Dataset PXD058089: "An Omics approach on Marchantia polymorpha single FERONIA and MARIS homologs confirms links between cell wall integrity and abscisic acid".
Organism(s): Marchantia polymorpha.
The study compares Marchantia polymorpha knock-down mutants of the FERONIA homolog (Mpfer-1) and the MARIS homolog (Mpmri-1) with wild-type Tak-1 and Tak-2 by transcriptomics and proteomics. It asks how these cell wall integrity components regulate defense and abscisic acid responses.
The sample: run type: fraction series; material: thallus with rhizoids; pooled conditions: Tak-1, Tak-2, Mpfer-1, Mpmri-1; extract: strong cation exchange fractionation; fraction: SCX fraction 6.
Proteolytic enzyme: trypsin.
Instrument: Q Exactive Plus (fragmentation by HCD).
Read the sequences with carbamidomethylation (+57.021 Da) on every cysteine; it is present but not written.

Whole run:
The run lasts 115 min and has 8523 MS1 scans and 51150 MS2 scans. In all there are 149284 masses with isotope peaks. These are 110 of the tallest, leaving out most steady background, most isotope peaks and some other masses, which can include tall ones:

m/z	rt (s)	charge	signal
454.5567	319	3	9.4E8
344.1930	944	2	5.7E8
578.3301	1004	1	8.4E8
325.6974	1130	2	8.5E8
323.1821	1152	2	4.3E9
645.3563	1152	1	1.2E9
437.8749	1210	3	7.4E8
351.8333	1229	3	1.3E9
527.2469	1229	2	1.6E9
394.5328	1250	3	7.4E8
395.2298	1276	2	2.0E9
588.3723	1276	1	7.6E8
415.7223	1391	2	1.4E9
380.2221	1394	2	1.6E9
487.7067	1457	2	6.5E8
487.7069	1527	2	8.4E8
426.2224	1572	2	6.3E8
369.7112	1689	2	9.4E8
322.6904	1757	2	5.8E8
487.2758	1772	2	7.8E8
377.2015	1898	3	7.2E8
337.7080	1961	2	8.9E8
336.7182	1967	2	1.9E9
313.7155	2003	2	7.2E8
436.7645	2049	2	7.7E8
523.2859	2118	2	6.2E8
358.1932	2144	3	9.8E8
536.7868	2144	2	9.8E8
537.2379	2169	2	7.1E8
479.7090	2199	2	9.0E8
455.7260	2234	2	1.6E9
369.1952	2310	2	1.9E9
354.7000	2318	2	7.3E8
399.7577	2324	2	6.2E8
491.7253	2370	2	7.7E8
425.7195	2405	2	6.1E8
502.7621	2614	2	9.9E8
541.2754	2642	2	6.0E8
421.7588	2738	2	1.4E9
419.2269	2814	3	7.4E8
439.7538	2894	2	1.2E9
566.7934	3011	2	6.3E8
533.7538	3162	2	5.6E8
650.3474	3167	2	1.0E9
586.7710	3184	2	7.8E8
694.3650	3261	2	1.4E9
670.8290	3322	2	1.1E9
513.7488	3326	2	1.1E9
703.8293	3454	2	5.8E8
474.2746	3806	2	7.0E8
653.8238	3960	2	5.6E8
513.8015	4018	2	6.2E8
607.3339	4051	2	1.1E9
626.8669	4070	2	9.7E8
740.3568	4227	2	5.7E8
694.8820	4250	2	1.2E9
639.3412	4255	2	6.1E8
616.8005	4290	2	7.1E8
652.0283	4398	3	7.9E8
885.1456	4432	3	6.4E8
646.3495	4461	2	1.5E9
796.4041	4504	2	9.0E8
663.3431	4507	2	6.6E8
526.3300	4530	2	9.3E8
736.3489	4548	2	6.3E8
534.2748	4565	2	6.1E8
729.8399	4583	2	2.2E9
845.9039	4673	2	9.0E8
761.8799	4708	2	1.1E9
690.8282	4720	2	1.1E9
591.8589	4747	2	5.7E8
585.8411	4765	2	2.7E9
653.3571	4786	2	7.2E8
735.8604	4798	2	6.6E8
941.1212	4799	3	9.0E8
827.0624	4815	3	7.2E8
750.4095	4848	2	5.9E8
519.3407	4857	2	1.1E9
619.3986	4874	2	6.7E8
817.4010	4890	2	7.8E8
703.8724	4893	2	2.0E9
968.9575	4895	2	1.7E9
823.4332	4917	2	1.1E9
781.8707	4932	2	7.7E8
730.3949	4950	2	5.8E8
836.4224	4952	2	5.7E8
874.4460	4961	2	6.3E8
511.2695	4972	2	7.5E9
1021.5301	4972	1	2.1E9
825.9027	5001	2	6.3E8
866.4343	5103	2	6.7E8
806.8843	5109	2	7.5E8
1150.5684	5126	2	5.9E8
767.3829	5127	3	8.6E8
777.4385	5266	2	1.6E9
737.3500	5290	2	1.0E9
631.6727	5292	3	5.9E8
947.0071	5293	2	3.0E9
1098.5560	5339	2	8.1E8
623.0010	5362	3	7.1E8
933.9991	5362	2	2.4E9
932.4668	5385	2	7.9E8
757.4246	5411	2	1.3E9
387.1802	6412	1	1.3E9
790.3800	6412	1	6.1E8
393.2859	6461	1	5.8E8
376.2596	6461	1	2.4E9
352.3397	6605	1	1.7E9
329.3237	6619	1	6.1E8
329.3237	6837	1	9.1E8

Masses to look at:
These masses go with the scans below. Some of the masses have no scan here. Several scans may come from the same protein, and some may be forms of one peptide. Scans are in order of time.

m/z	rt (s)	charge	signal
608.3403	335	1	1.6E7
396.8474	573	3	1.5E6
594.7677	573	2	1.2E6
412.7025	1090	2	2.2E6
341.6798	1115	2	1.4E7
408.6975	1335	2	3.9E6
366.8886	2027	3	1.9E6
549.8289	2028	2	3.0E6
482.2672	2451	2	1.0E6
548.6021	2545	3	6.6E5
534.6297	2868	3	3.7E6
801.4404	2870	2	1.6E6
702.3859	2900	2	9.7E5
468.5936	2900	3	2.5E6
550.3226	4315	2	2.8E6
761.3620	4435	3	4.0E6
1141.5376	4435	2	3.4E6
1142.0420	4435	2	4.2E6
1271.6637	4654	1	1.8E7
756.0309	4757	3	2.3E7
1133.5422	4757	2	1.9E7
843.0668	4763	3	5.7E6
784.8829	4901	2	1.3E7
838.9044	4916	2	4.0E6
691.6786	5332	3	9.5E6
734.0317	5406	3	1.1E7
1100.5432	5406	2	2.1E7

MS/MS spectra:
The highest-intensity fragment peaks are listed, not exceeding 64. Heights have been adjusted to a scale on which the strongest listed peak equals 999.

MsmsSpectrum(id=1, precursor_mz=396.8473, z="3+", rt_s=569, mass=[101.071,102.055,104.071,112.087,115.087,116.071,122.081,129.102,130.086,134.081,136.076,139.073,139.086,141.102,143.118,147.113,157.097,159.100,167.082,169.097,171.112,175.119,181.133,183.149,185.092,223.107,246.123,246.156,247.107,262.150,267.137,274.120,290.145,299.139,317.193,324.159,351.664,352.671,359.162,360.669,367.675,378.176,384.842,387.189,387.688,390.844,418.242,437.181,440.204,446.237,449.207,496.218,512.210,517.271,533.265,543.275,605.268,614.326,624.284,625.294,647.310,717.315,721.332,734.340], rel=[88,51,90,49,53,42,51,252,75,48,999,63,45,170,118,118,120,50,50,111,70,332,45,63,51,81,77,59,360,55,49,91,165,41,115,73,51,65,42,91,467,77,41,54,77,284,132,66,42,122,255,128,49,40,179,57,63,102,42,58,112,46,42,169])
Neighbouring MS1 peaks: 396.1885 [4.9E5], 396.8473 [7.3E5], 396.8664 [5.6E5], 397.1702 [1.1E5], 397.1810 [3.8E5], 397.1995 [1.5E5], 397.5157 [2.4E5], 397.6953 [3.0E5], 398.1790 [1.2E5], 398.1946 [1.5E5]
Peaks accounted for: y1 +R (175.12), y2 +D (290.15), y3 +K (418.24), y4 +D (533.27), y4 2+ (267.14), y5 +N (647.31), y5 2+ (324.16), y6 +S (734.34), y6 2+ (367.68), y7 2+ +Y (449.21), y6-NH3 (717.32), y6-NH3 2+ (359.16), y7-H2O 2+ (440.20), b2-H2O (274.12), b3-H2O (437.18), a1 (101.07), parent-H2O 3+ (390.84), imm. R-NH3 (112.09), imm. Y (136.08)
Possible identities:
1) QYYSNDKDR [99%]

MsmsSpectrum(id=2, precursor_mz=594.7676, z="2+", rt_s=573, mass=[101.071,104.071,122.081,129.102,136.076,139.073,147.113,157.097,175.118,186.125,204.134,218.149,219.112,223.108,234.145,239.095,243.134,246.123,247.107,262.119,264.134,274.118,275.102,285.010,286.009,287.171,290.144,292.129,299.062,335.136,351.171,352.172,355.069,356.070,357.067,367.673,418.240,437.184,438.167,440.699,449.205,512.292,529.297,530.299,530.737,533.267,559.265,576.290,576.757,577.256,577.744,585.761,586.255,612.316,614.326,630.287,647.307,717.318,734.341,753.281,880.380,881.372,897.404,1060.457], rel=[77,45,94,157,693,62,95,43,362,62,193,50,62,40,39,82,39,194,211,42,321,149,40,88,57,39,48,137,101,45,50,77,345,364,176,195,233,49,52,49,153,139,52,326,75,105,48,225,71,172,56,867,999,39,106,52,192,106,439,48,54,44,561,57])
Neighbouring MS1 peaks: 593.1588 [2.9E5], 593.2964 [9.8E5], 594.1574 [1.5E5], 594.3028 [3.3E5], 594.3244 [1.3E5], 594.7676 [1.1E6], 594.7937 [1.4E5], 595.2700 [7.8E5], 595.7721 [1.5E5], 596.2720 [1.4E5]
Same neutral mass as scan 1, in a different charge state and at about the same time. Recurring here: scan 1's y1, y2, y3, y4, y5, y6, y6 2+ and y7 2+.
Peaks accounted for: y1 +R (175.12), y2 +D (290.14), y3 +K (418.24), y4 +D (533.27), y5 +N (647.31), y6 +S (734.34), y6 2+ (367.67), y7 +Y (897.40), y7 2+ (449.21), y8 +Y (1060.46), y8 2+ (530.74), b2 +QY (292.13), y5-NH3 (630.29), y6-NH3 (717.32), y7-NH3 (880.38), b2-H2O (274.12), b2-NH3 (275.10), b3-H2O (437.18), b3-NH3 (438.17), b6-H2O (753.28), b7-H2O (881.37), a1 (101.07), a2 (264.13), parent-H2O 2+ (585.76), parent-NH3 2+ (586.26), imm. Y (136.08)
Possible identities:
1) QYYSNDKDR [99%]

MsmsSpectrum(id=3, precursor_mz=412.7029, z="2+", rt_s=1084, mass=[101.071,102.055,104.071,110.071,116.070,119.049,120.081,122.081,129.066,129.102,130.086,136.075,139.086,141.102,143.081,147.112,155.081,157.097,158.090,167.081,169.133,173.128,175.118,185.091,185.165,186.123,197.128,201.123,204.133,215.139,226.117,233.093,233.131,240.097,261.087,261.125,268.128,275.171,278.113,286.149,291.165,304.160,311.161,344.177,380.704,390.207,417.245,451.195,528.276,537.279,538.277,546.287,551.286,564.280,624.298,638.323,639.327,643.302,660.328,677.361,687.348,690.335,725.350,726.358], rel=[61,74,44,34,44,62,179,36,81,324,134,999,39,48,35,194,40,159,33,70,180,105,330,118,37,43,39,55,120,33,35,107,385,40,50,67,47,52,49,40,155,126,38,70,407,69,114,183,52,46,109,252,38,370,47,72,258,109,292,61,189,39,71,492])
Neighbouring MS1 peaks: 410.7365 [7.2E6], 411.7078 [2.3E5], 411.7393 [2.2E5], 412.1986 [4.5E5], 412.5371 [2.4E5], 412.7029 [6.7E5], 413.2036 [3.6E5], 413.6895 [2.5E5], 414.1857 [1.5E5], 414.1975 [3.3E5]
Peaks accounted for: y1 +K (147.11), y2 +G (204.13), y3 +S (291.17), y4 +C (451.20), y5 +L (564.28), y6 +I (677.36), b2 +M(ox)I (261.13), y1-H2O (129.10), y1-NH3 (130.09), y2-H2O (186.12), b2-CH4SO (197.13), a2 (233.13), parent-CH4SO 2+ (380.70)
Possible identities:
1) M(ox)ILCSGK [99%]

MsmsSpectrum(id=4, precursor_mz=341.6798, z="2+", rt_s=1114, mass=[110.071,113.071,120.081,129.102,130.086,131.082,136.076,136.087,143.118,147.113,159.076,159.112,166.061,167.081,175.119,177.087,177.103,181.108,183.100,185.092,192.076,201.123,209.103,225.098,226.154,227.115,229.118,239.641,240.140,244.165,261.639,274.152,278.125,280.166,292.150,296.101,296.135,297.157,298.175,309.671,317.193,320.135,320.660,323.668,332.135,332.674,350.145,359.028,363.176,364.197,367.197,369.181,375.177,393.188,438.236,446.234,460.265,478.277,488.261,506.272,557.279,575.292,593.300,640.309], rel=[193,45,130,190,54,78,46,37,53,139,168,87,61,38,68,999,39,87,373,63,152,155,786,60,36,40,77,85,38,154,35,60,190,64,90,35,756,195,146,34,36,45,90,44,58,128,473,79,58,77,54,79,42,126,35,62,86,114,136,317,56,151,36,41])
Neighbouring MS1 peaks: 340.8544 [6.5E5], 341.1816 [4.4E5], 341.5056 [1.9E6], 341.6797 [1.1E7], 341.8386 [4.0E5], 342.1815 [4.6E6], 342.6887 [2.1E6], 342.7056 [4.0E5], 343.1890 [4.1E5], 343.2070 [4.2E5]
Peaks accounted for: y2 +SA (177.09), b2 +AH (209.10), b3 +S (296.14), b4 +P (393.19), b5 +L (506.27), b6 +S (593.30), b6 2+ (297.16), y2-H2O (159.08), b3-H2O (278.13), b4-H2O (375.18), b5-H2O (488.26), b6-H2O (575.29), a2 (181.11), a5 (478.28), parent-H2O 2+ (332.67), int(SP-H2O) (167.08), int(SP) (185.09), int(LS) (201.12), int(HS) (225.10), int(SPL-H2O) (280.17), int(SPL) (298.18), imm. H (110.07)
Possible identities:
1) AHSPLSA [50%]
2) other [50%]

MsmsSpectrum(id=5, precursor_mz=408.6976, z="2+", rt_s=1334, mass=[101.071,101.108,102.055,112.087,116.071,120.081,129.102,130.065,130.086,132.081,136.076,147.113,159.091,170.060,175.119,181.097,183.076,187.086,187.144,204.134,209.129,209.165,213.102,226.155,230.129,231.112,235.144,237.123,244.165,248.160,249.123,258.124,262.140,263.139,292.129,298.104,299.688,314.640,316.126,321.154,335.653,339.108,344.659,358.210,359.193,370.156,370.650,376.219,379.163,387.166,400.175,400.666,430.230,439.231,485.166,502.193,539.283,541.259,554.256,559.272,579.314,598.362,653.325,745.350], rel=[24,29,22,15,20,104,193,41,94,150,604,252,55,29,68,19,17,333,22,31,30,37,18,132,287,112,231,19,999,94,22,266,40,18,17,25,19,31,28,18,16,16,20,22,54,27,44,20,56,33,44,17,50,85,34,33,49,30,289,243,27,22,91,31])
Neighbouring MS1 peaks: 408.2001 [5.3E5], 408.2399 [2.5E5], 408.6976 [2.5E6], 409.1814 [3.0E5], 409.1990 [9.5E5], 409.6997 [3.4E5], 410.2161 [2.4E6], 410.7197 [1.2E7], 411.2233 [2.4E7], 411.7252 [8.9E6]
Peaks accounted for: y1 +K (147.11), y2 +P (244.17), y3 +D (359.19), y4 +A (430.23), y5 +E (559.27), y6 +W (745.35), b2 +AW (258.12), b3 +E (387.17), y1-H2O (129.10), y1-NH3 (130.09), y2-H2O (226.16), y5-H2O (541.26), a2 (230.13), int(WEAD) (502.19), imm. K (101.11), imm. E (102.06), imm. W (159.09)
Possible identities:
1) AWEADPK [99%]

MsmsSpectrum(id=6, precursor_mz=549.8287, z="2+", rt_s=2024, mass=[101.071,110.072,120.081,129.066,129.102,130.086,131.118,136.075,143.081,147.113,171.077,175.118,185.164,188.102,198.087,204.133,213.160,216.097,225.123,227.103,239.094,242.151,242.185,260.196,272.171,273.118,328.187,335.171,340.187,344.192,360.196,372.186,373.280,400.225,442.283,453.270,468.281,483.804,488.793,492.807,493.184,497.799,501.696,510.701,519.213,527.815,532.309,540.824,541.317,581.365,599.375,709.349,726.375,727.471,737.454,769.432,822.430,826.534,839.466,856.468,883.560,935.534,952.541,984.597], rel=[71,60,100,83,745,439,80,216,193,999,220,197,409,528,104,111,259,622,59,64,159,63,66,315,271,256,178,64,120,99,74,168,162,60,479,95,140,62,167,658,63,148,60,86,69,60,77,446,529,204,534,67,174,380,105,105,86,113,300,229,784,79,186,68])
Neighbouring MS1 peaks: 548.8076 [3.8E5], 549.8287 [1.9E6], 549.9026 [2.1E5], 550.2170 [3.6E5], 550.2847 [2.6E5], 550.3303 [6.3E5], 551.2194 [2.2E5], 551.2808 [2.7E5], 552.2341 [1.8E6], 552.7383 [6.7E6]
Peaks accounted for: y1 +K (147.11), y2 +L (260.20), y3 +I (373.28), y5 +PE (599.38), y6 +K (727.47), y7 +V (826.53), y8 +G (883.56), y8 2+ (442.28), y9 2+ +T (492.81), b2 +NT (216.10), b3 +G (273.12), b4 +V (372.19), b7 +KPE (726.38), b8 +I (839.47), b9 +L (952.54), y1-H2O (129.10), y1-NH3 (130.09), y2-H2O (242.19), y5-H2O (581.37), y9-H2O 2+ (483.80), b2-H2O (198.09), b7-NH3 (709.35), b8-NH3 (822.43), a2 (188.10), a4 (344.19), parent-H2O 2+ (540.82), parent-NH3 2+ (541.32), int(PE) (227.10), int(PEI) (340.19), int(PEIL) (453.27), int(KPEI) (468.28)
Possible identities:
1) NTGVKPEILK [99%]

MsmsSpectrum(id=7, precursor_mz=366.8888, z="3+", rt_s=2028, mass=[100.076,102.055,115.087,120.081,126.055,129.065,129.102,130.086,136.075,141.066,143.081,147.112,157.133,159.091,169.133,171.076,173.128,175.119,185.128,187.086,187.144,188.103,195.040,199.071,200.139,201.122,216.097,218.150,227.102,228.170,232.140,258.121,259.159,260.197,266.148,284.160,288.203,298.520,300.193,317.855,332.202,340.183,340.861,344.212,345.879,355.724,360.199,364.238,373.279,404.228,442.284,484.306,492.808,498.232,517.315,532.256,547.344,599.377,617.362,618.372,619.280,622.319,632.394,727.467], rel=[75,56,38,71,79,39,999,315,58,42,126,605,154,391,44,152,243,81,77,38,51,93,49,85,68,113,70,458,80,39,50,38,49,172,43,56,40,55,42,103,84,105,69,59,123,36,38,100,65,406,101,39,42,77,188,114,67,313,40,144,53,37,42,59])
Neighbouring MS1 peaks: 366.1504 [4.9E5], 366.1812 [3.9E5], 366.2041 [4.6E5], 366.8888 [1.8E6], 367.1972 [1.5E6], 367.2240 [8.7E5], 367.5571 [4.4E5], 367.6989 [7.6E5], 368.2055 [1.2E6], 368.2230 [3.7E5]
The same neutral mass as scan 6, at another charge and at about the same time. Recurring here: scan 6's b2, y1, y2, y3, y5, y6, y8 2+ and y9 2+.
Peaks accounted for: y1 +K (147.11), y2 +L (260.20), y3 +I (373.28), y3 2+ (187.14), y5 +PE (599.38), y5 2+ (300.19), y6 +K (727.47), y6 2+ (364.24), y8 2+ +GV (442.28), y9 2+ +T (492.81), b2 +NT (216.10), y1-H2O (129.10), y1-NH3 (130.09), y4-H2O (484.31), y6-NH3 2+ (355.72), b2-NH3 (199.07), a2 (188.10), int(PEI) (340.18), imm. E (102.06)
Possible identities:
1) NTGVKPEILK [99%]

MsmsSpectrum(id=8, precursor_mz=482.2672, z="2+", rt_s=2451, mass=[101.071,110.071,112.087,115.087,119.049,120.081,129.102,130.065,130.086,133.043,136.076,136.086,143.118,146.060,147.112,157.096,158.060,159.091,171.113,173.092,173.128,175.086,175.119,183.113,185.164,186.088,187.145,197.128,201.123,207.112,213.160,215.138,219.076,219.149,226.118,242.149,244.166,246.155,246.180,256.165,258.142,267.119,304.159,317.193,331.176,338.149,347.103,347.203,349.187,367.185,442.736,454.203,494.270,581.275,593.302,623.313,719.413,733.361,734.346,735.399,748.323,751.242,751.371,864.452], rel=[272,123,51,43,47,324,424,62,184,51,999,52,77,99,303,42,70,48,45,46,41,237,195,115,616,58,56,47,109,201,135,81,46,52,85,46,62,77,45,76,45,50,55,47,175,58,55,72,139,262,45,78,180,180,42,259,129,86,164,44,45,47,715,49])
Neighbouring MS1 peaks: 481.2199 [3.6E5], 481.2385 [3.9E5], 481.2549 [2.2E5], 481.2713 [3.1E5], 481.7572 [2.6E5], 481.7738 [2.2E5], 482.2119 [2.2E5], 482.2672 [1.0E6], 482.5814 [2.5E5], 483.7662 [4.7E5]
Peaks accounted for: y1 +R (175.12), y2 +A (246.16), y3 +T (347.20), y4 +F (494.27), y5 +E (623.31), y6 +Q (751.37), y7 +I (864.45), b2 +VI (213.16), y6-H2O (733.36), y6-NH3 (734.35), y6-H2O 2+ (367.19), a2 (185.16), imm. Q (101.07), imm. R-NH3 (112.09), imm. F (120.08)
Possible identities:
1) VIQEFTAR [99%]

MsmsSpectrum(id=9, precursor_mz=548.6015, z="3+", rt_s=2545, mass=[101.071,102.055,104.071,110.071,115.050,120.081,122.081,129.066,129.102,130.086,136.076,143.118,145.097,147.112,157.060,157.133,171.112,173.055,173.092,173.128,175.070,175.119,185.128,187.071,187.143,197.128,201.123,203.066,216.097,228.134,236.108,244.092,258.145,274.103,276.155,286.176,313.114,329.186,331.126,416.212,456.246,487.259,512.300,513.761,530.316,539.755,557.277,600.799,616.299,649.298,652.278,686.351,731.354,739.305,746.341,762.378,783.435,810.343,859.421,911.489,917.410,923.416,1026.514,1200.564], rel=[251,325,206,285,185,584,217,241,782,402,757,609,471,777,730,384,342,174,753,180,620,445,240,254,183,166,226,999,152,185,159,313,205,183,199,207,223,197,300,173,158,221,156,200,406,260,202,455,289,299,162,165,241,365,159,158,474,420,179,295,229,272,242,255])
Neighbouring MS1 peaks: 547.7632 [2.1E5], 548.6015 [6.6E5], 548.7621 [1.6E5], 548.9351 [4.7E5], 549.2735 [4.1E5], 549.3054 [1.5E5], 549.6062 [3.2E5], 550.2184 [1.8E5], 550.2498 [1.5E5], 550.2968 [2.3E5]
Peaks accounted for: y1 +K (147.11), y2 +E (276.16), y7 (783.44), y9 +GA (911.49), y9 2+ (456.25), y10 +D (1026.51), y10 2+ (513.76), y11 2+ +S (557.28), y12 +S (1200.56), y12 2+ (600.80), b2 +SD (203.07), b3 +A (274.10), b4 +G (331.13), y1-H2O (129.10), y1-NH3 (130.09), y2-H2O (258.15), b4-H2O (313.11), a2 (175.07), int(GAS) (216.10), int(DAG) (244.09), imm. E (102.06), imm. H (110.07)
Possible identities:
1) SDAGISSDGASGHLIEK [99%]

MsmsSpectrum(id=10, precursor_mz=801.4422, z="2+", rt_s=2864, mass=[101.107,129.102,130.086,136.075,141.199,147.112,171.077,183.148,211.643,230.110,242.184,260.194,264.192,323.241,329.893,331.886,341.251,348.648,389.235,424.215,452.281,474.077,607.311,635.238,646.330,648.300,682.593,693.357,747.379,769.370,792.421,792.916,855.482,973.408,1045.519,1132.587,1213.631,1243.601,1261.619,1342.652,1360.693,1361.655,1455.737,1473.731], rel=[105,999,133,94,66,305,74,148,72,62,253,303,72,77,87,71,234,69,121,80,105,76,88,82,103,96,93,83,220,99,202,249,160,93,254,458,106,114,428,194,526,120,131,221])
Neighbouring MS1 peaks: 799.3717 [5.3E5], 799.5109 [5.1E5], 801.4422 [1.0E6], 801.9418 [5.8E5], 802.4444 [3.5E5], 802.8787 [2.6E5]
Peaks accounted for: y1 +K (147.11), y2 +I (260.19), y3 +E (389.24), y5 +QE (646.33), y6 +T (747.38), y10 (1132.59), y11 +E (1261.62), y12 +V (1360.69), b2 +KL (242.18), b3 +V (341.25), b8 (855.48), b11 +TQE (1213.63), b11 2+ (607.31), b13 +EI (1455.74), y1-H2O (129.10), y1-NH3 (130.09), y11-H2O (1243.60), b3-H2O (323.24), b4-H2O (452.28), a1 (101.11), parent-H2O 2+ (792.42), parent-NH3 2+ (792.92), int(TQ) (230.11)
Possible identities:
1) KLVESGQLTQEEIK [99%]

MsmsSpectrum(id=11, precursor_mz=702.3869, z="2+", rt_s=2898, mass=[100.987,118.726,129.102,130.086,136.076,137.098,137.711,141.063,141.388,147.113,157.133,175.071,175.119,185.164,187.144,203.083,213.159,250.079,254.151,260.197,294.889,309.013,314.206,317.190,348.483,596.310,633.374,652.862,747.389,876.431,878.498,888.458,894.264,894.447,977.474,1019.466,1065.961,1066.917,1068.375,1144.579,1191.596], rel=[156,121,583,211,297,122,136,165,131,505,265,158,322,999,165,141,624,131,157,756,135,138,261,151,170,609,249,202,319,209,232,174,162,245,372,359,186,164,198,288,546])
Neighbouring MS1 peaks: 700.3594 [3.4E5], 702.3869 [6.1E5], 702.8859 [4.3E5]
Peaks accounted for: y1 +K (147.11), y2 +L (260.20), y6 (747.39), y7 +E (876.43), y8 +T (977.47), y10 +TL (1191.60), y10 2+ (596.31), b2 +VI (213.16), b3 +T (314.21), b10 (1144.58), y1-H2O (129.10), y1-NH3 (130.09), a2 (185.16)
Possible identities:
1) VITLTEKDEDLK [99%]

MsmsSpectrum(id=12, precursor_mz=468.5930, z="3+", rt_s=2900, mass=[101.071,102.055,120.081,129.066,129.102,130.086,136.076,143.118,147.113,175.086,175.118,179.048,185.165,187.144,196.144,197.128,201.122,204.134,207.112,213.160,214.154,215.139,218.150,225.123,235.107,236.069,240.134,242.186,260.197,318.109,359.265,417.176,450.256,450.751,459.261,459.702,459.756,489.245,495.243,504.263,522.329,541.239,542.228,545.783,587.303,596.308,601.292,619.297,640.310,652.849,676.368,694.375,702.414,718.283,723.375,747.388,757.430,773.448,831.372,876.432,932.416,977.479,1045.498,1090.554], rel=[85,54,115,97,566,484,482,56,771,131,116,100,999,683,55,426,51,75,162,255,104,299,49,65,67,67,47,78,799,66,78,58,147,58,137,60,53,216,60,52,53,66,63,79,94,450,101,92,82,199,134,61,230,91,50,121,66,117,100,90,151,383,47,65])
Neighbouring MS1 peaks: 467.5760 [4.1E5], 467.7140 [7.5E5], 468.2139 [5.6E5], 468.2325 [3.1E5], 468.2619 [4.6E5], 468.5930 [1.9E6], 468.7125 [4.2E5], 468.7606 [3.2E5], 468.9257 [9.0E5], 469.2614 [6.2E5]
Same neutral mass as scan 11, at another charge and at about the same time. Recurring here: that scan's b2, y1, y2, y6, y7, y8 and y10 2+.
Peaks accounted for: y1 +K (147.11), y2 +L (260.20), y4 +ED (504.26), y5 +D (619.30), y6 +K (747.39), y7 +E (876.43), y8 +T (977.48), y8 2+ (489.25), y9 +L (1090.55), y9 2+ (545.78), y10 2+ +T (596.31), y11 2+ +I (652.85), b2 +VI (213.16), b8 2+ (450.75), y1-H2O (129.10), y1-NH3 (130.09), y2-H2O (242.19), y10-H2O 2+ (587.30), a2 (185.17), int(IT-CO) (187.14), int(IT-H2O) (197.13), int(IT) (215.14), imm. E (102.06)
Possible identities:
1) VITLTEKDEDLK [99%]

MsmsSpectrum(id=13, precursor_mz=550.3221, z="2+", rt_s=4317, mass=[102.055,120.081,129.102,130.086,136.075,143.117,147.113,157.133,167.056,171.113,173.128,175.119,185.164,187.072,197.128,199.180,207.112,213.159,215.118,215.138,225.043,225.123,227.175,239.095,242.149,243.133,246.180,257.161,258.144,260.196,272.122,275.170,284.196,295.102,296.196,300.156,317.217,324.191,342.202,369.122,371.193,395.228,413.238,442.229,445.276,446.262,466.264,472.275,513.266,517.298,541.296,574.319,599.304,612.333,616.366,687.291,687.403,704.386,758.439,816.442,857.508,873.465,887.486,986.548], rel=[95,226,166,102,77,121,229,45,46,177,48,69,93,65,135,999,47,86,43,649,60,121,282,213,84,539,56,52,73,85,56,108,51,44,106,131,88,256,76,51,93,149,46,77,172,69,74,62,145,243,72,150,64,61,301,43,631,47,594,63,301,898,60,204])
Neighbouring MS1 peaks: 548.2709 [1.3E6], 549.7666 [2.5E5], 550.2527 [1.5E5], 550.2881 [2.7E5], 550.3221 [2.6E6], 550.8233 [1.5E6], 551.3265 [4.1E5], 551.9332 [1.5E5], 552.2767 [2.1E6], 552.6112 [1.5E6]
Peaks accounted for: y1 +K (147.11), y2 +V (246.18), y3 +A (317.22), y4 +E (446.26), y5 +A (517.30), y6 +V (616.37), y7 +A (687.40), y8 +A (758.44), y9 +V (857.51), b2 +EL (243.13), b3 +V (342.20), b4 +A (413.24), y1-H2O (129.10), y1-NH3 (130.09), b2-H2O (225.12), b3-H2O (324.19), b4-H2O (395.23), b5-H2O (466.26), a1 (102.06), a2 (215.14), int(VA-CO) (143.12), int(VA) (171.11), int(LV-CO) (185.16), int(LV) (213.16), int(VAA) (242.15), int(AEA) (272.12), int(LVA) (284.20), int(VAE) (300.16), int(AVAE) (371.19)
Possible identities:
1) ELVAAVAEAVK [99%]

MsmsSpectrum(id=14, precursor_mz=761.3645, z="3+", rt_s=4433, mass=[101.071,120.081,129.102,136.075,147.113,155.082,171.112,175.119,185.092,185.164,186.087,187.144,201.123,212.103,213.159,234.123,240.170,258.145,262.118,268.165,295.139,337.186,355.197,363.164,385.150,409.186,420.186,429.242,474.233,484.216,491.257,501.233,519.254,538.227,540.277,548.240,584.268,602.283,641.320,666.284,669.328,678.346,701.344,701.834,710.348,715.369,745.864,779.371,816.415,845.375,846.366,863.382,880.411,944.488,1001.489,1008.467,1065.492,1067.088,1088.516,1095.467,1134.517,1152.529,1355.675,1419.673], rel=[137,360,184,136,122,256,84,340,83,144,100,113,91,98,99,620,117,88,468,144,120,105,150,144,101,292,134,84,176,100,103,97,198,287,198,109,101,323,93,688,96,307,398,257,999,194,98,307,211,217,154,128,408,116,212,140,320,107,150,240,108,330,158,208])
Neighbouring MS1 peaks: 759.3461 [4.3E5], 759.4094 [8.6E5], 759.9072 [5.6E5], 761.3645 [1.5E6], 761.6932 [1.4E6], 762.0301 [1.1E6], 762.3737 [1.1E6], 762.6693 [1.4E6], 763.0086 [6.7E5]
Peaks accounted for: y1 +R (175.12), y3 +SM(ox) (409.19), y4 +E (538.23), y5 +Q (666.28), y6 +I (779.37), y7 +T (880.41), y8 +Q (1008.47), y9 +G (1065.49), y10 +S (1152.53), y13 +PGL (1419.67), y13 2+ (710.35), y14 2+ +A (745.86), b2 +NF (262.12), b3 +T (363.16), b4 +G (420.19), b5 +V (519.25), b9 (863.38), y5-CH4SO (602.28), y6-CH4SO (715.37), y7-CH4SO (816.42), y10-H2O (1134.52), y13-CH4SO 2+ (678.35), y13-H2O 2+ (701.34), y13-NH3 2+ (701.83), b9-H2O (845.38), b9-NH3 (846.37), a2 (234.12), a5 (491.26), int(PG) (155.08), int(VA) (171.11), int(GQ) (186.09), int(LS) (201.12), int(TGV) (258.15), int(PGL) (268.17), int(PGLS) (355.20), int(PGLSGQ) (540.28), imm. Q (101.07), imm. F (120.08)
Possible identities:
1) NFTGVADSAPGLSGQTIQESM(ox)R [99%]

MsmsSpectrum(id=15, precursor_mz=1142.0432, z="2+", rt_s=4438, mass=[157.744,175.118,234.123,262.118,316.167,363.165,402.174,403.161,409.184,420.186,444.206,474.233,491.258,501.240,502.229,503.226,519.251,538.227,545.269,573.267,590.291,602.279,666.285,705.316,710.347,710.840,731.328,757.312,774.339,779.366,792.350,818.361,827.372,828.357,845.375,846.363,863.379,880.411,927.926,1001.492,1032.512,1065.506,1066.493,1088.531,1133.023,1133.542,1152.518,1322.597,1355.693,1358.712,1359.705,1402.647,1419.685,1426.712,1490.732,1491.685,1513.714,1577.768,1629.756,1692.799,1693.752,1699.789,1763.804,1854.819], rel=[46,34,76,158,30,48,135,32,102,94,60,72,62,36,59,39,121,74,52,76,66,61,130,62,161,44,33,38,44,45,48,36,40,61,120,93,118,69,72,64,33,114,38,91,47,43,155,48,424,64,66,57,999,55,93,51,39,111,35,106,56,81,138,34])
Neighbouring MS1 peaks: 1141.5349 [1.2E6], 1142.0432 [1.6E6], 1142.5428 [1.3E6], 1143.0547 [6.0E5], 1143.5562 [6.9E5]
Peaks accounted for: y1 +R (175.12), y3 +SM(ox) (409.18), y4 +E (538.23), y5 +Q (666.29), y6 +I (779.37), y7 +T (880.41), y9 +GQ (1065.51), y10 +S (1152.52), y13 +PGL (1419.69), y13 2+ (710.35), y14 +A (1490.73), y15 +S (1577.77), y16 +D (1692.80), y17 +A (1763.80), b2 +NF (262.12), b3 +T (363.17), b4 +G (420.19), b5 +V (519.25), b6 +A (590.29), b7 +D (705.32), b8 +S (792.35), b9 +A (863.38), b15 (1402.65), y9-CH4SO (1001.49), y10-CH4SO (1088.53), y13-CH4SO (1355.69), b4-H2O (402.17), b4-NH3 (403.16), b5-H2O (501.24), b5-NH3 (502.23), b6-NH3 (573.27), b8-H2O (774.34), b9-H2O (845.38), b9-NH3 (846.36), a2 (234.12), a5 (491.26), parent-NH3 2+ (1133.02)
Possible identities:
1) NFTGVADSAPGLSGQTIQESM(ox)R picked at isotope +1 [99%]

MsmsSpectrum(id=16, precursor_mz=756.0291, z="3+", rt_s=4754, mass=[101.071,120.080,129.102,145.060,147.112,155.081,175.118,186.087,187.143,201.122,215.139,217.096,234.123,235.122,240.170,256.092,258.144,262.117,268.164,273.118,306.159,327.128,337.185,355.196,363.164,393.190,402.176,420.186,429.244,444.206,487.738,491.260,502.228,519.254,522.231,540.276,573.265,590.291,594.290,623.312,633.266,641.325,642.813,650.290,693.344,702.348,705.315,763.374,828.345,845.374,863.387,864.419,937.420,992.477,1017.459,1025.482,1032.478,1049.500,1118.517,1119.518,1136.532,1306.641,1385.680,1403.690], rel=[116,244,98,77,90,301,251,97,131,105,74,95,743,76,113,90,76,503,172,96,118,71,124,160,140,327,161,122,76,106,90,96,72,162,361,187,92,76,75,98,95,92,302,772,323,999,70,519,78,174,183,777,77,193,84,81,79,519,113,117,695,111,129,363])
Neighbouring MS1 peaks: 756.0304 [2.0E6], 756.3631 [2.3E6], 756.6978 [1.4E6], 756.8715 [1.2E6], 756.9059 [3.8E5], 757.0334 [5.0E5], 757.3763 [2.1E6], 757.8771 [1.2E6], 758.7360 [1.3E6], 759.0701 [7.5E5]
Relative to scan 14, this peptide measures about 16.01 Da lighter. The peaks in common include that scan's b2, b3, b4, b5, b9 and y1. Moved by the same mass: that scan's y3 to 393.19, y4 to 522.23, y5 to 650.29, y6 to 763.37, y7 to 864.42.
Peaks accounted for: y1 +R (175.12), y2 +M (306.16), y3 +S (393.19), y4 +E (522.23), y5 +Q (650.29), y6 +I (763.37), y7 +T (864.42), y8 +Q (992.48), y9 +G (1049.50), y10 +S (1136.53), y12 +GL (1306.64), y13 +P (1403.69), y13 2+ (702.35), b2 +NF (262.12), b3 +T (363.16), b4 +G (420.19), b5 +V (519.25), b6 +A (590.29), b7 +D (705.32), b9 +SA (863.39), b11 +PG (1017.46), y5-NH3 (633.27), y8-H2O 2+ (487.74), y9-NH3 (1032.48), y10-H2O (1118.52), y13-H2O (1385.68), y13-H2O 2+ (693.34), b4-H2O (402.18), b5-NH3 (502.23), b6-NH3 (573.27), b9-H2O (845.37), a2 (234.12), a5 (491.26), int(SG) (145.06), int(PG) (155.08), int(GQ) (186.09), int(TI-CO) (187.14), int(LS) (201.12), int(TI) (215.14), int(TGV) (258.14), int(PGL) (268.16), int(SGQ) (273.12), int(PGLS) (355.20), int(PGLSGQ) (540.28), imm. Q (101.07), imm. F (120.08), y10-H2O iso1 (1119.52)
Possible identities:
1) NFTGVADSAPGLSGQTIQESMR [99%]

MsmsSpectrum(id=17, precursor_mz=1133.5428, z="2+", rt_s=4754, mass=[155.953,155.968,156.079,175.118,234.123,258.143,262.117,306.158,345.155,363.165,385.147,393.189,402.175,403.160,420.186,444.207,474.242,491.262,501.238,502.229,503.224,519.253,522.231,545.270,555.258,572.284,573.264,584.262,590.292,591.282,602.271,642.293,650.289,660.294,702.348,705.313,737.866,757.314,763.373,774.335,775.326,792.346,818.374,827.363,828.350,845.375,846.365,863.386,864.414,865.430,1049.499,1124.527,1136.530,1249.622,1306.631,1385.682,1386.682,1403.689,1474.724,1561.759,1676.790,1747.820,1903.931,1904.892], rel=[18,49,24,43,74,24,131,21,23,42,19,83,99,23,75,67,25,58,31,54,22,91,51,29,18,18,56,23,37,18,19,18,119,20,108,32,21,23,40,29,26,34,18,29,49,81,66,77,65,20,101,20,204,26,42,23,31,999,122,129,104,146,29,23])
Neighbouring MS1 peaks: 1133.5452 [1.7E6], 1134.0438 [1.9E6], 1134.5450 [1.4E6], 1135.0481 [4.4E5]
The same neutral mass as scan 16, at another charge and at about the same time. Shared peaks include scan 16's y5, y6, y7, y9, y10, y12, y13 and y13 2+.
Peaks accounted for: y1 +R (175.12), y2 +M (306.16), y3 +S (393.19), y4 +E (522.23), y5 +Q (650.29), y6 +I (763.37), y7 +T (864.41), y9 +GQ (1049.50), y10 +S (1136.53), y11 +L (1249.62), y12 +G (1306.63), y13 +P (1403.69), y13 2+ (702.35), y14 +A (1474.72), y14 2+ (737.87), y15 +S (1561.76), y16 +D (1676.79), y17 +A (1747.82), b2 +NF (262.12), b3 +T (363.17), b4 +G (420.19), b5 +V (519.25), b6 +A (590.29), b7 +D (705.31), b8 +S (792.35), b9 +A (863.39), y13-H2O (1385.68), b3-H2O (345.16), b4-H2O (402.18), b4-NH3 (403.16), b5-H2O (501.24), b5-NH3 (502.23), b6-H2O (572.28), b6-NH3 (573.26), b8-H2O (774.34), b8-NH3 (775.33), b9-H2O (845.38), b9-NH3 (846.37), a2 (234.12), a5 (491.26), parent-H2O 2+ (1124.53), int(TGV) (258.14), y13-H2O iso1 (1386.68)
Possible identities:
1) NFTGVADSAPGLSGQTIQESMR [99%]

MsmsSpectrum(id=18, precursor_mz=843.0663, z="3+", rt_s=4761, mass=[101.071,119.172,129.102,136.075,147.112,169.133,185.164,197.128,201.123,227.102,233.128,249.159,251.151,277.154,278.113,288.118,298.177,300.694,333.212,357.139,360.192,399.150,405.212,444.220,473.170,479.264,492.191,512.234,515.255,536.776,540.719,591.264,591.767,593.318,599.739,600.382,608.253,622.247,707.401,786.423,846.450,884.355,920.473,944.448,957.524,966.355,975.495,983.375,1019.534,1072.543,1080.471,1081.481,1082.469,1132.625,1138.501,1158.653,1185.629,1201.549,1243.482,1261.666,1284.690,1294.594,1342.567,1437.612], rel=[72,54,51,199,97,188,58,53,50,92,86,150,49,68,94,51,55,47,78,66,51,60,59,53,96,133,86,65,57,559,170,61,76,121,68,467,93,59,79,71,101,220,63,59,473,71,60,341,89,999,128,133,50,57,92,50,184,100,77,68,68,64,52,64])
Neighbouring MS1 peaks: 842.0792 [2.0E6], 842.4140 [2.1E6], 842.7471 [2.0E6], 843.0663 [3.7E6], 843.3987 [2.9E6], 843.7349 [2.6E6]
Peaks accounted for: y1 +K (147.11), y5 (600.38), y5 2+ (300.69), y7 +MD (846.45), y8 +E (975.50), y9 +P (1072.54), y9 2+ (536.78), y10 +I (1185.63), y10 2+ (593.32), y11 +V (1284.69), b2 +YL (277.15), b3 +Q (405.21), b8 (983.38), b10 +PY (1243.48), b11 +V (1342.57), y1-H2O (129.10), b5-NH3 (622.25), b8-NH3 (966.36), a2 (249.16), int(SL) (201.12), int(PE) (227.10), int(PSL) (298.18), int(PYV) (360.19), int(PEMD) (473.17), imm. Q (101.07), imm. Y (136.08)
Possible identities:
1) YLQM(ox)SDDNPYVIPEMDPSLRK [99%]

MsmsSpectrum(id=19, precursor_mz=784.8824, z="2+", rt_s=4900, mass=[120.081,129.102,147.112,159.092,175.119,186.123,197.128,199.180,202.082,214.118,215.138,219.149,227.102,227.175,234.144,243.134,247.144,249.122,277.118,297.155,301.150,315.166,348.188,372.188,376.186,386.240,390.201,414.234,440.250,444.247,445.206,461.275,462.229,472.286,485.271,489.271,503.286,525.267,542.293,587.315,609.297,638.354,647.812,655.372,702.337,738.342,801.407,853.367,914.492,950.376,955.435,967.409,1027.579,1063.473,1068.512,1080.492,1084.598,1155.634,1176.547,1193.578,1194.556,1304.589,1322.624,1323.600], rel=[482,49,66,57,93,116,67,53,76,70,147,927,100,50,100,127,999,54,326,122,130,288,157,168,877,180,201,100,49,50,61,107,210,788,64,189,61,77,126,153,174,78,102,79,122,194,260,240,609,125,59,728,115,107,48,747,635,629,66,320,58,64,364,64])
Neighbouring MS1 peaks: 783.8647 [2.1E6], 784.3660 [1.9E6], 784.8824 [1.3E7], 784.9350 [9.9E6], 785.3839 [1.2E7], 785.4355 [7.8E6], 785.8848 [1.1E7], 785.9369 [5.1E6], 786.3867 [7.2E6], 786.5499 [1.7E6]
Peaks accounted for: y1 +K (147.11), y2 +S (234.14), y3 +N (348.19), y4 +N (462.23), y5 +F (609.30), y6 +E (738.34), y7 +D (853.37), y8 +N (967.41), y9 +L (1080.49), y10 +I (1193.58), y11 +E (1322.62), b2 +VF (247.14), b3 +E (376.19), b4 +I (489.27), y1-H2O (129.10), y4-NH3 (445.21), y8-NH3 (950.38), y9-NH3 (1063.47), y10-NH3 (1176.55), a2 (219.15), a4 (461.28), int(IL-CO) (199.18), int(NS) (202.08), int(EI-CO) (215.14), int(IL) (227.18), int(EI) (243.13), int(FE-CO) (249.12), int(FE) (277.12), int(FEI) (390.20), int(FEIL) (503.29), imm. F (120.08)
Possible identities:
1) VFEILNDEFNNSK [99%]
Probable co-eluting peptide: ISNVAGIIVDDPSLR, 2+, precursor 784.94. Ions: y1 (175.12), b3 (315.17), b4 (414.23), y4 (472.29), b5 (485.27), b6 (542.29), y5 (587.32), b7 (655.37), y6 (702.34), y7 (801.41), y8 (914.49), y9 (1027.58), y10 (1084.60), y11 (1155.63)

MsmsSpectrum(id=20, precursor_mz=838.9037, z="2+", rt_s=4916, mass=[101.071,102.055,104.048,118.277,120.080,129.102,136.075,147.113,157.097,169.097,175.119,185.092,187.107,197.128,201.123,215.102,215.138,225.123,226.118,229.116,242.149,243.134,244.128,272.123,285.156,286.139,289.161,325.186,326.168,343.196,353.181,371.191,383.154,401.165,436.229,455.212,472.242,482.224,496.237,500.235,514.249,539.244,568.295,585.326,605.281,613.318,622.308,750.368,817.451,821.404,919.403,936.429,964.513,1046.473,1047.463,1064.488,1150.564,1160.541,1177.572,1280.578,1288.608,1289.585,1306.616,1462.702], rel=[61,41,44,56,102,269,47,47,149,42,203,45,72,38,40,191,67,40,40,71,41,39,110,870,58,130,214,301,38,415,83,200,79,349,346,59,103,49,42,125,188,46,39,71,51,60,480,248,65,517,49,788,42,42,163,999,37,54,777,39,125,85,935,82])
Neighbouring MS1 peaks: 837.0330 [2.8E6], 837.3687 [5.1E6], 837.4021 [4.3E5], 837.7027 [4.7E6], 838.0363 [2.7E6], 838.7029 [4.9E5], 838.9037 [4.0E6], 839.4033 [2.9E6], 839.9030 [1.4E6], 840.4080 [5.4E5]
Peaks accounted for: y1 +R (175.12), y2 +N (289.16), y3 +F (436.23), y4 +W (622.31), y5 +Q (750.37), y6 +A (821.40), y7 +D (936.43), y8 +Q (1064.49), y9 +L (1177.57), y10 +E (1306.62), y12 +GV (1462.70), b2 +VD (215.10), b3 +G (272.12), b4 +V (371.19), b5 +E (500.24), b6 +L (613.32), y4-NH3 (605.28), y7-NH3 (919.40), y8-H2O (1046.47), y8-NH3 (1047.46), y9-NH3 (1160.54), y10-H2O (1288.61), y10-NH3 (1289.59), b4-H2O (353.18), b5-H2O (482.22), a2 (187.11), a3 (244.13), a4 (343.20), a5 (472.24), a6 (585.33), int(GV-CO) (129.10), int(GV) (157.10), int(VE-CO) (201.12), int(EL-CO) (215.14), int(EL-H2O) (225.12), int(VE) (229.12), int(LQ) (242.15), int(EL) (243.13), int(GVE) (286.14), int(DGVE) (401.17), imm. Q (101.07), imm. E (102.06), imm. F (120.08)
Possible identities:
1) VDGVELQDAQWFNR [99%]

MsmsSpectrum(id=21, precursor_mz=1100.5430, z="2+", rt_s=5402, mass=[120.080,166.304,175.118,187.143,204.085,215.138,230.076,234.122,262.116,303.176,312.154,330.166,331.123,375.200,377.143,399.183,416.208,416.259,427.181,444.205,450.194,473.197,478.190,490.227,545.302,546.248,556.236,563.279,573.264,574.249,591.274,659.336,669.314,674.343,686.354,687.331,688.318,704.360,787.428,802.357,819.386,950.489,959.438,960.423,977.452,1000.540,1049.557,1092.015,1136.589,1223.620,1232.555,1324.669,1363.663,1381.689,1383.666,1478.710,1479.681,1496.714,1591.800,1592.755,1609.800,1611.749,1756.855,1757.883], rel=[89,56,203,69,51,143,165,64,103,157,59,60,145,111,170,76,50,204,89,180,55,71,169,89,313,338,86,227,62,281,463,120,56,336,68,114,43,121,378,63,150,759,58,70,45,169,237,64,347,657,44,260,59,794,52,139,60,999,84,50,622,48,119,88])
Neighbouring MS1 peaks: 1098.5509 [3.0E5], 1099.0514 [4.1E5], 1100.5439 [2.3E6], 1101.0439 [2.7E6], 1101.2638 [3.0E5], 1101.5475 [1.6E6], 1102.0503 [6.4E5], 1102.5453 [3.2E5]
Peaks accounted for: y1 +R (175.12), y2 +Q (303.18), y3 +L (416.26), y4 +E (545.30), y5 +E (674.34), y6 +L (787.43), y7 +Y (950.49), y8 +V (1049.56), y9 +S (1136.59), y10 +S (1223.62), y11 +T (1324.67), y12 +G (1381.69), y13 +D (1496.71), y14 +L (1609.80), y15 +F (1756.86), b2 +LT (215.14), b3 +D (330.17), b4 +N (444.21), b5 +F (591.27), b6 +L (704.36), b7 +D (819.39), b9 +GT (977.45), y13-H2O (1478.71), y13-NH3 (1479.68), y14-H2O (1591.80), b3-H2O (312.15), b4-NH3 (427.18), b5-H2O (573.26), b5-NH3 (574.25), b6-H2O (686.35), b6-NH3 (687.33), b7-NH3 (802.36), b9-H2O (959.44), b9-NH3 (960.42), a2 (187.14), a5 (563.28), parent-NH3 2+ (1092.02), int(DN) (230.08), int(NF-CO) (234.12), int(NF) (262.12), int(TDN) (331.12), int(NFL) (375.20), int(DNF) (377.14), int(TDNF) (478.19), int(DNFL) (490.23), imm. F (120.08)
Possible identities:
1) LTDNFLDGTSSVYLEELQR [99%]

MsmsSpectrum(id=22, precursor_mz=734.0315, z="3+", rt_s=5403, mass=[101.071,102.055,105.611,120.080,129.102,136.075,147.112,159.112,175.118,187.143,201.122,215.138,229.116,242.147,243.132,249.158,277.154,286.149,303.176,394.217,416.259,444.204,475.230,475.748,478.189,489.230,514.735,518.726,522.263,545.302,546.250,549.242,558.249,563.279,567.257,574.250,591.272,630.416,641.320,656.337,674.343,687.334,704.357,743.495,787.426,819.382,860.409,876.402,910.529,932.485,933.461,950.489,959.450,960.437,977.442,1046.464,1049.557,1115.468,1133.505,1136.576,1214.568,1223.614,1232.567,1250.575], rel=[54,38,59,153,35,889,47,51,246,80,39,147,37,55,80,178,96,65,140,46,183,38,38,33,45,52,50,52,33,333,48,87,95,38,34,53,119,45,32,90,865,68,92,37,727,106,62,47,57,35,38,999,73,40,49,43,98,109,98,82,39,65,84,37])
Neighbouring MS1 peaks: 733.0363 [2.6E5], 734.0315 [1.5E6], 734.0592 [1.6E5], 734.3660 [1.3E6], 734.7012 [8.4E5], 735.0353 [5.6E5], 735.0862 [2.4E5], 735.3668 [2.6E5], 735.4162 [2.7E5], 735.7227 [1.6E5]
Same neutral mass as scan 21, at another charge and at about the same time. Shared peaks include scan 21's y2, y3, y4, y5, y6, y7, y8 and y10.
Peaks accounted for: y1 +R (175.12), y2 +Q (303.18), y3 +L (416.26), y4 +E (545.30), y5 +E (674.34), y6 +L (787.43), y6 2+ (394.22), y7 +Y (950.49), y7 2+ (475.75), y8 +V (1049.56), y10 +SS (1223.61), b2 +LT (215.14), b4 +DN (444.20), b5 +F (591.27), b6 +L (704.36), b7 +D (819.38), b8 +G (876.40), b9 +T (977.44), b12 +SSV (1250.58), y2-NH3 (286.15), y5-H2O (656.34), y7-H2O (932.49), y7-NH3 (933.46), b5-NH3 (574.25), b6-NH3 (687.33), b10-H2O (1046.46), b11-H2O (1133.51), b12-H2O (1232.57), a2 (187.14), a5 (563.28), int(LD-CO) (201.12), int(LD) (229.12), int(LQ) (242.15), int(LE) (243.13), int(YL-CO) (249.16), int(YL) (277.15), int(TDNF) (478.19), imm. Q (101.07), imm. E (102.06), imm. F (120.08), imm. Y (136.08)
Possible identities:
1) LTDNFLDGTSSVYLEELQR [99%]

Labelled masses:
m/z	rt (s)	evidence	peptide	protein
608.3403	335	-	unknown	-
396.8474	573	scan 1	QYYSNDKDR	2-oxoglutarate dehydrogenase, mitochondrial (A0A176WDE6)
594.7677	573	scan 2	QYYSNDKDR	2-oxoglutarate dehydrogenase, mitochondrial (A0A176WDE6)
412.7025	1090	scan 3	M(ox)ILCSGK	2-oxoglutarate dehydrogenase, mitochondrial (A0A176WDE6)
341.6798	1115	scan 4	AHSPLSA (uncertain)	2-oxoglutarate dehydrogenase, mitochondrial (A0A176WDE6), if the peptide is right
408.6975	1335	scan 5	AWEADPK	2-oxoglutarate dehydrogenase, mitochondrial (A0A176WDE6)
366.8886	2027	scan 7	NTGVKPEILK	2-oxoglutarate dehydrogenase, mitochondrial (A0A176WDE6)
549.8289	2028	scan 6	NTGVKPEILK	2-oxoglutarate dehydrogenase, mitochondrial (A0A176WDE6)
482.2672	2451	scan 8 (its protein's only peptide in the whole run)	VIQEFTAR	Ubiquitin carboxyl-terminal hydrolase (A0A176W0P3) (rests on one peptide)
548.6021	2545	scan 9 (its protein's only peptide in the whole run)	SDAGISSDGASGHLIEK	PROP1-like PPR domain-containing protein (A0AAF6B1Q3) (rests on one peptide)
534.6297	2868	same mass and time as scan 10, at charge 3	KLVESGQLTQEEIK	2-oxoglutarate dehydrogenase, mitochondrial (A0A176WDE6)
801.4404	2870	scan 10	KLVESGQLTQEEIK	2-oxoglutarate dehydrogenase, mitochondrial (A0A176WDE6)
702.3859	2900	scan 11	VITLTEKDEDLK	L-gulonolactone oxidase (A0AAF6B8H6)
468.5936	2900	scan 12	VITLTEKDEDLK	L-gulonolactone oxidase (A0AAF6B8H6)
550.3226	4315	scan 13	ELVAAVAEAVK	L-gulonolactone oxidase (A0AAF6B8H6)
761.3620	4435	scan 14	NFTGVADSAPGLSGQTIQESM(ox)R	2-oxoglutarate dehydrogenase, mitochondrial (A0A176WDE6)
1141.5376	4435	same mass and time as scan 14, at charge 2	NFTGVADSAPGLSGQTIQESM(ox)R	2-oxoglutarate dehydrogenase, mitochondrial (A0A176WDE6)
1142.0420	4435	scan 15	NFTGVADSAPGLSGQTIQESM(ox)R picked at isotope +1	2-oxoglutarate dehydrogenase, mitochondrial (A0A176WDE6)
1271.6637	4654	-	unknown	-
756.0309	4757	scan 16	NFTGVADSAPGLSGQTIQESMR	2-oxoglutarate dehydrogenase, mitochondrial (A0A176WDE6)
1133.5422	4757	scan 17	NFTGVADSAPGLSGQTIQESMR	2-oxoglutarate dehydrogenase, mitochondrial (A0A176WDE6)
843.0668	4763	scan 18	YLQM(ox)SDDNPYVIPEMDPSLRK	2-oxoglutarate dehydrogenase, mitochondrial (A0A176WDE6)
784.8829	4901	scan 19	VFEILNDEFNNSK	2-oxoglutarate dehydrogenase, mitochondrial (A0A176WDE6)
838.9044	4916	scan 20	VDGVELQDAQWFNR	NAD(+) diphosphatase (A0AAF6AJY5)
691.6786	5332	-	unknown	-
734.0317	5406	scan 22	LTDNFLDGTSSVYLEELQR	2-oxoglutarate dehydrogenase, mitochondrial (A0A176WDE6)
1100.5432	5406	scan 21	LTDNFLDGTSSVYLEELQR	2-oxoglutarate dehydrogenase, mitochondrial (A0A176WDE6)

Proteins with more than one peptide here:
- Scans 1, 2, 3, 5, 6, 7, 10, 14, 15, 16, 17, 18, 19, 21 and 22: 9 peptides of 2-oxoglutarate dehydrogenase, mitochondrial (AXG93_4188s1010, A0A176WDE6). These scans cover residues 81-106, 118-139, 400-408, 551-564, 570-582, 610-619, 803-823 and 914-920 of its 1049 residues. Scan 4 may belong here too.
- Scans 11, 12 and 13: 2 peptides of L-gulonolactone oxidase (Mp_4g10560, A0AAF6B8H6). These scans cover residues 80-90 and 211-222 of its 605 residues.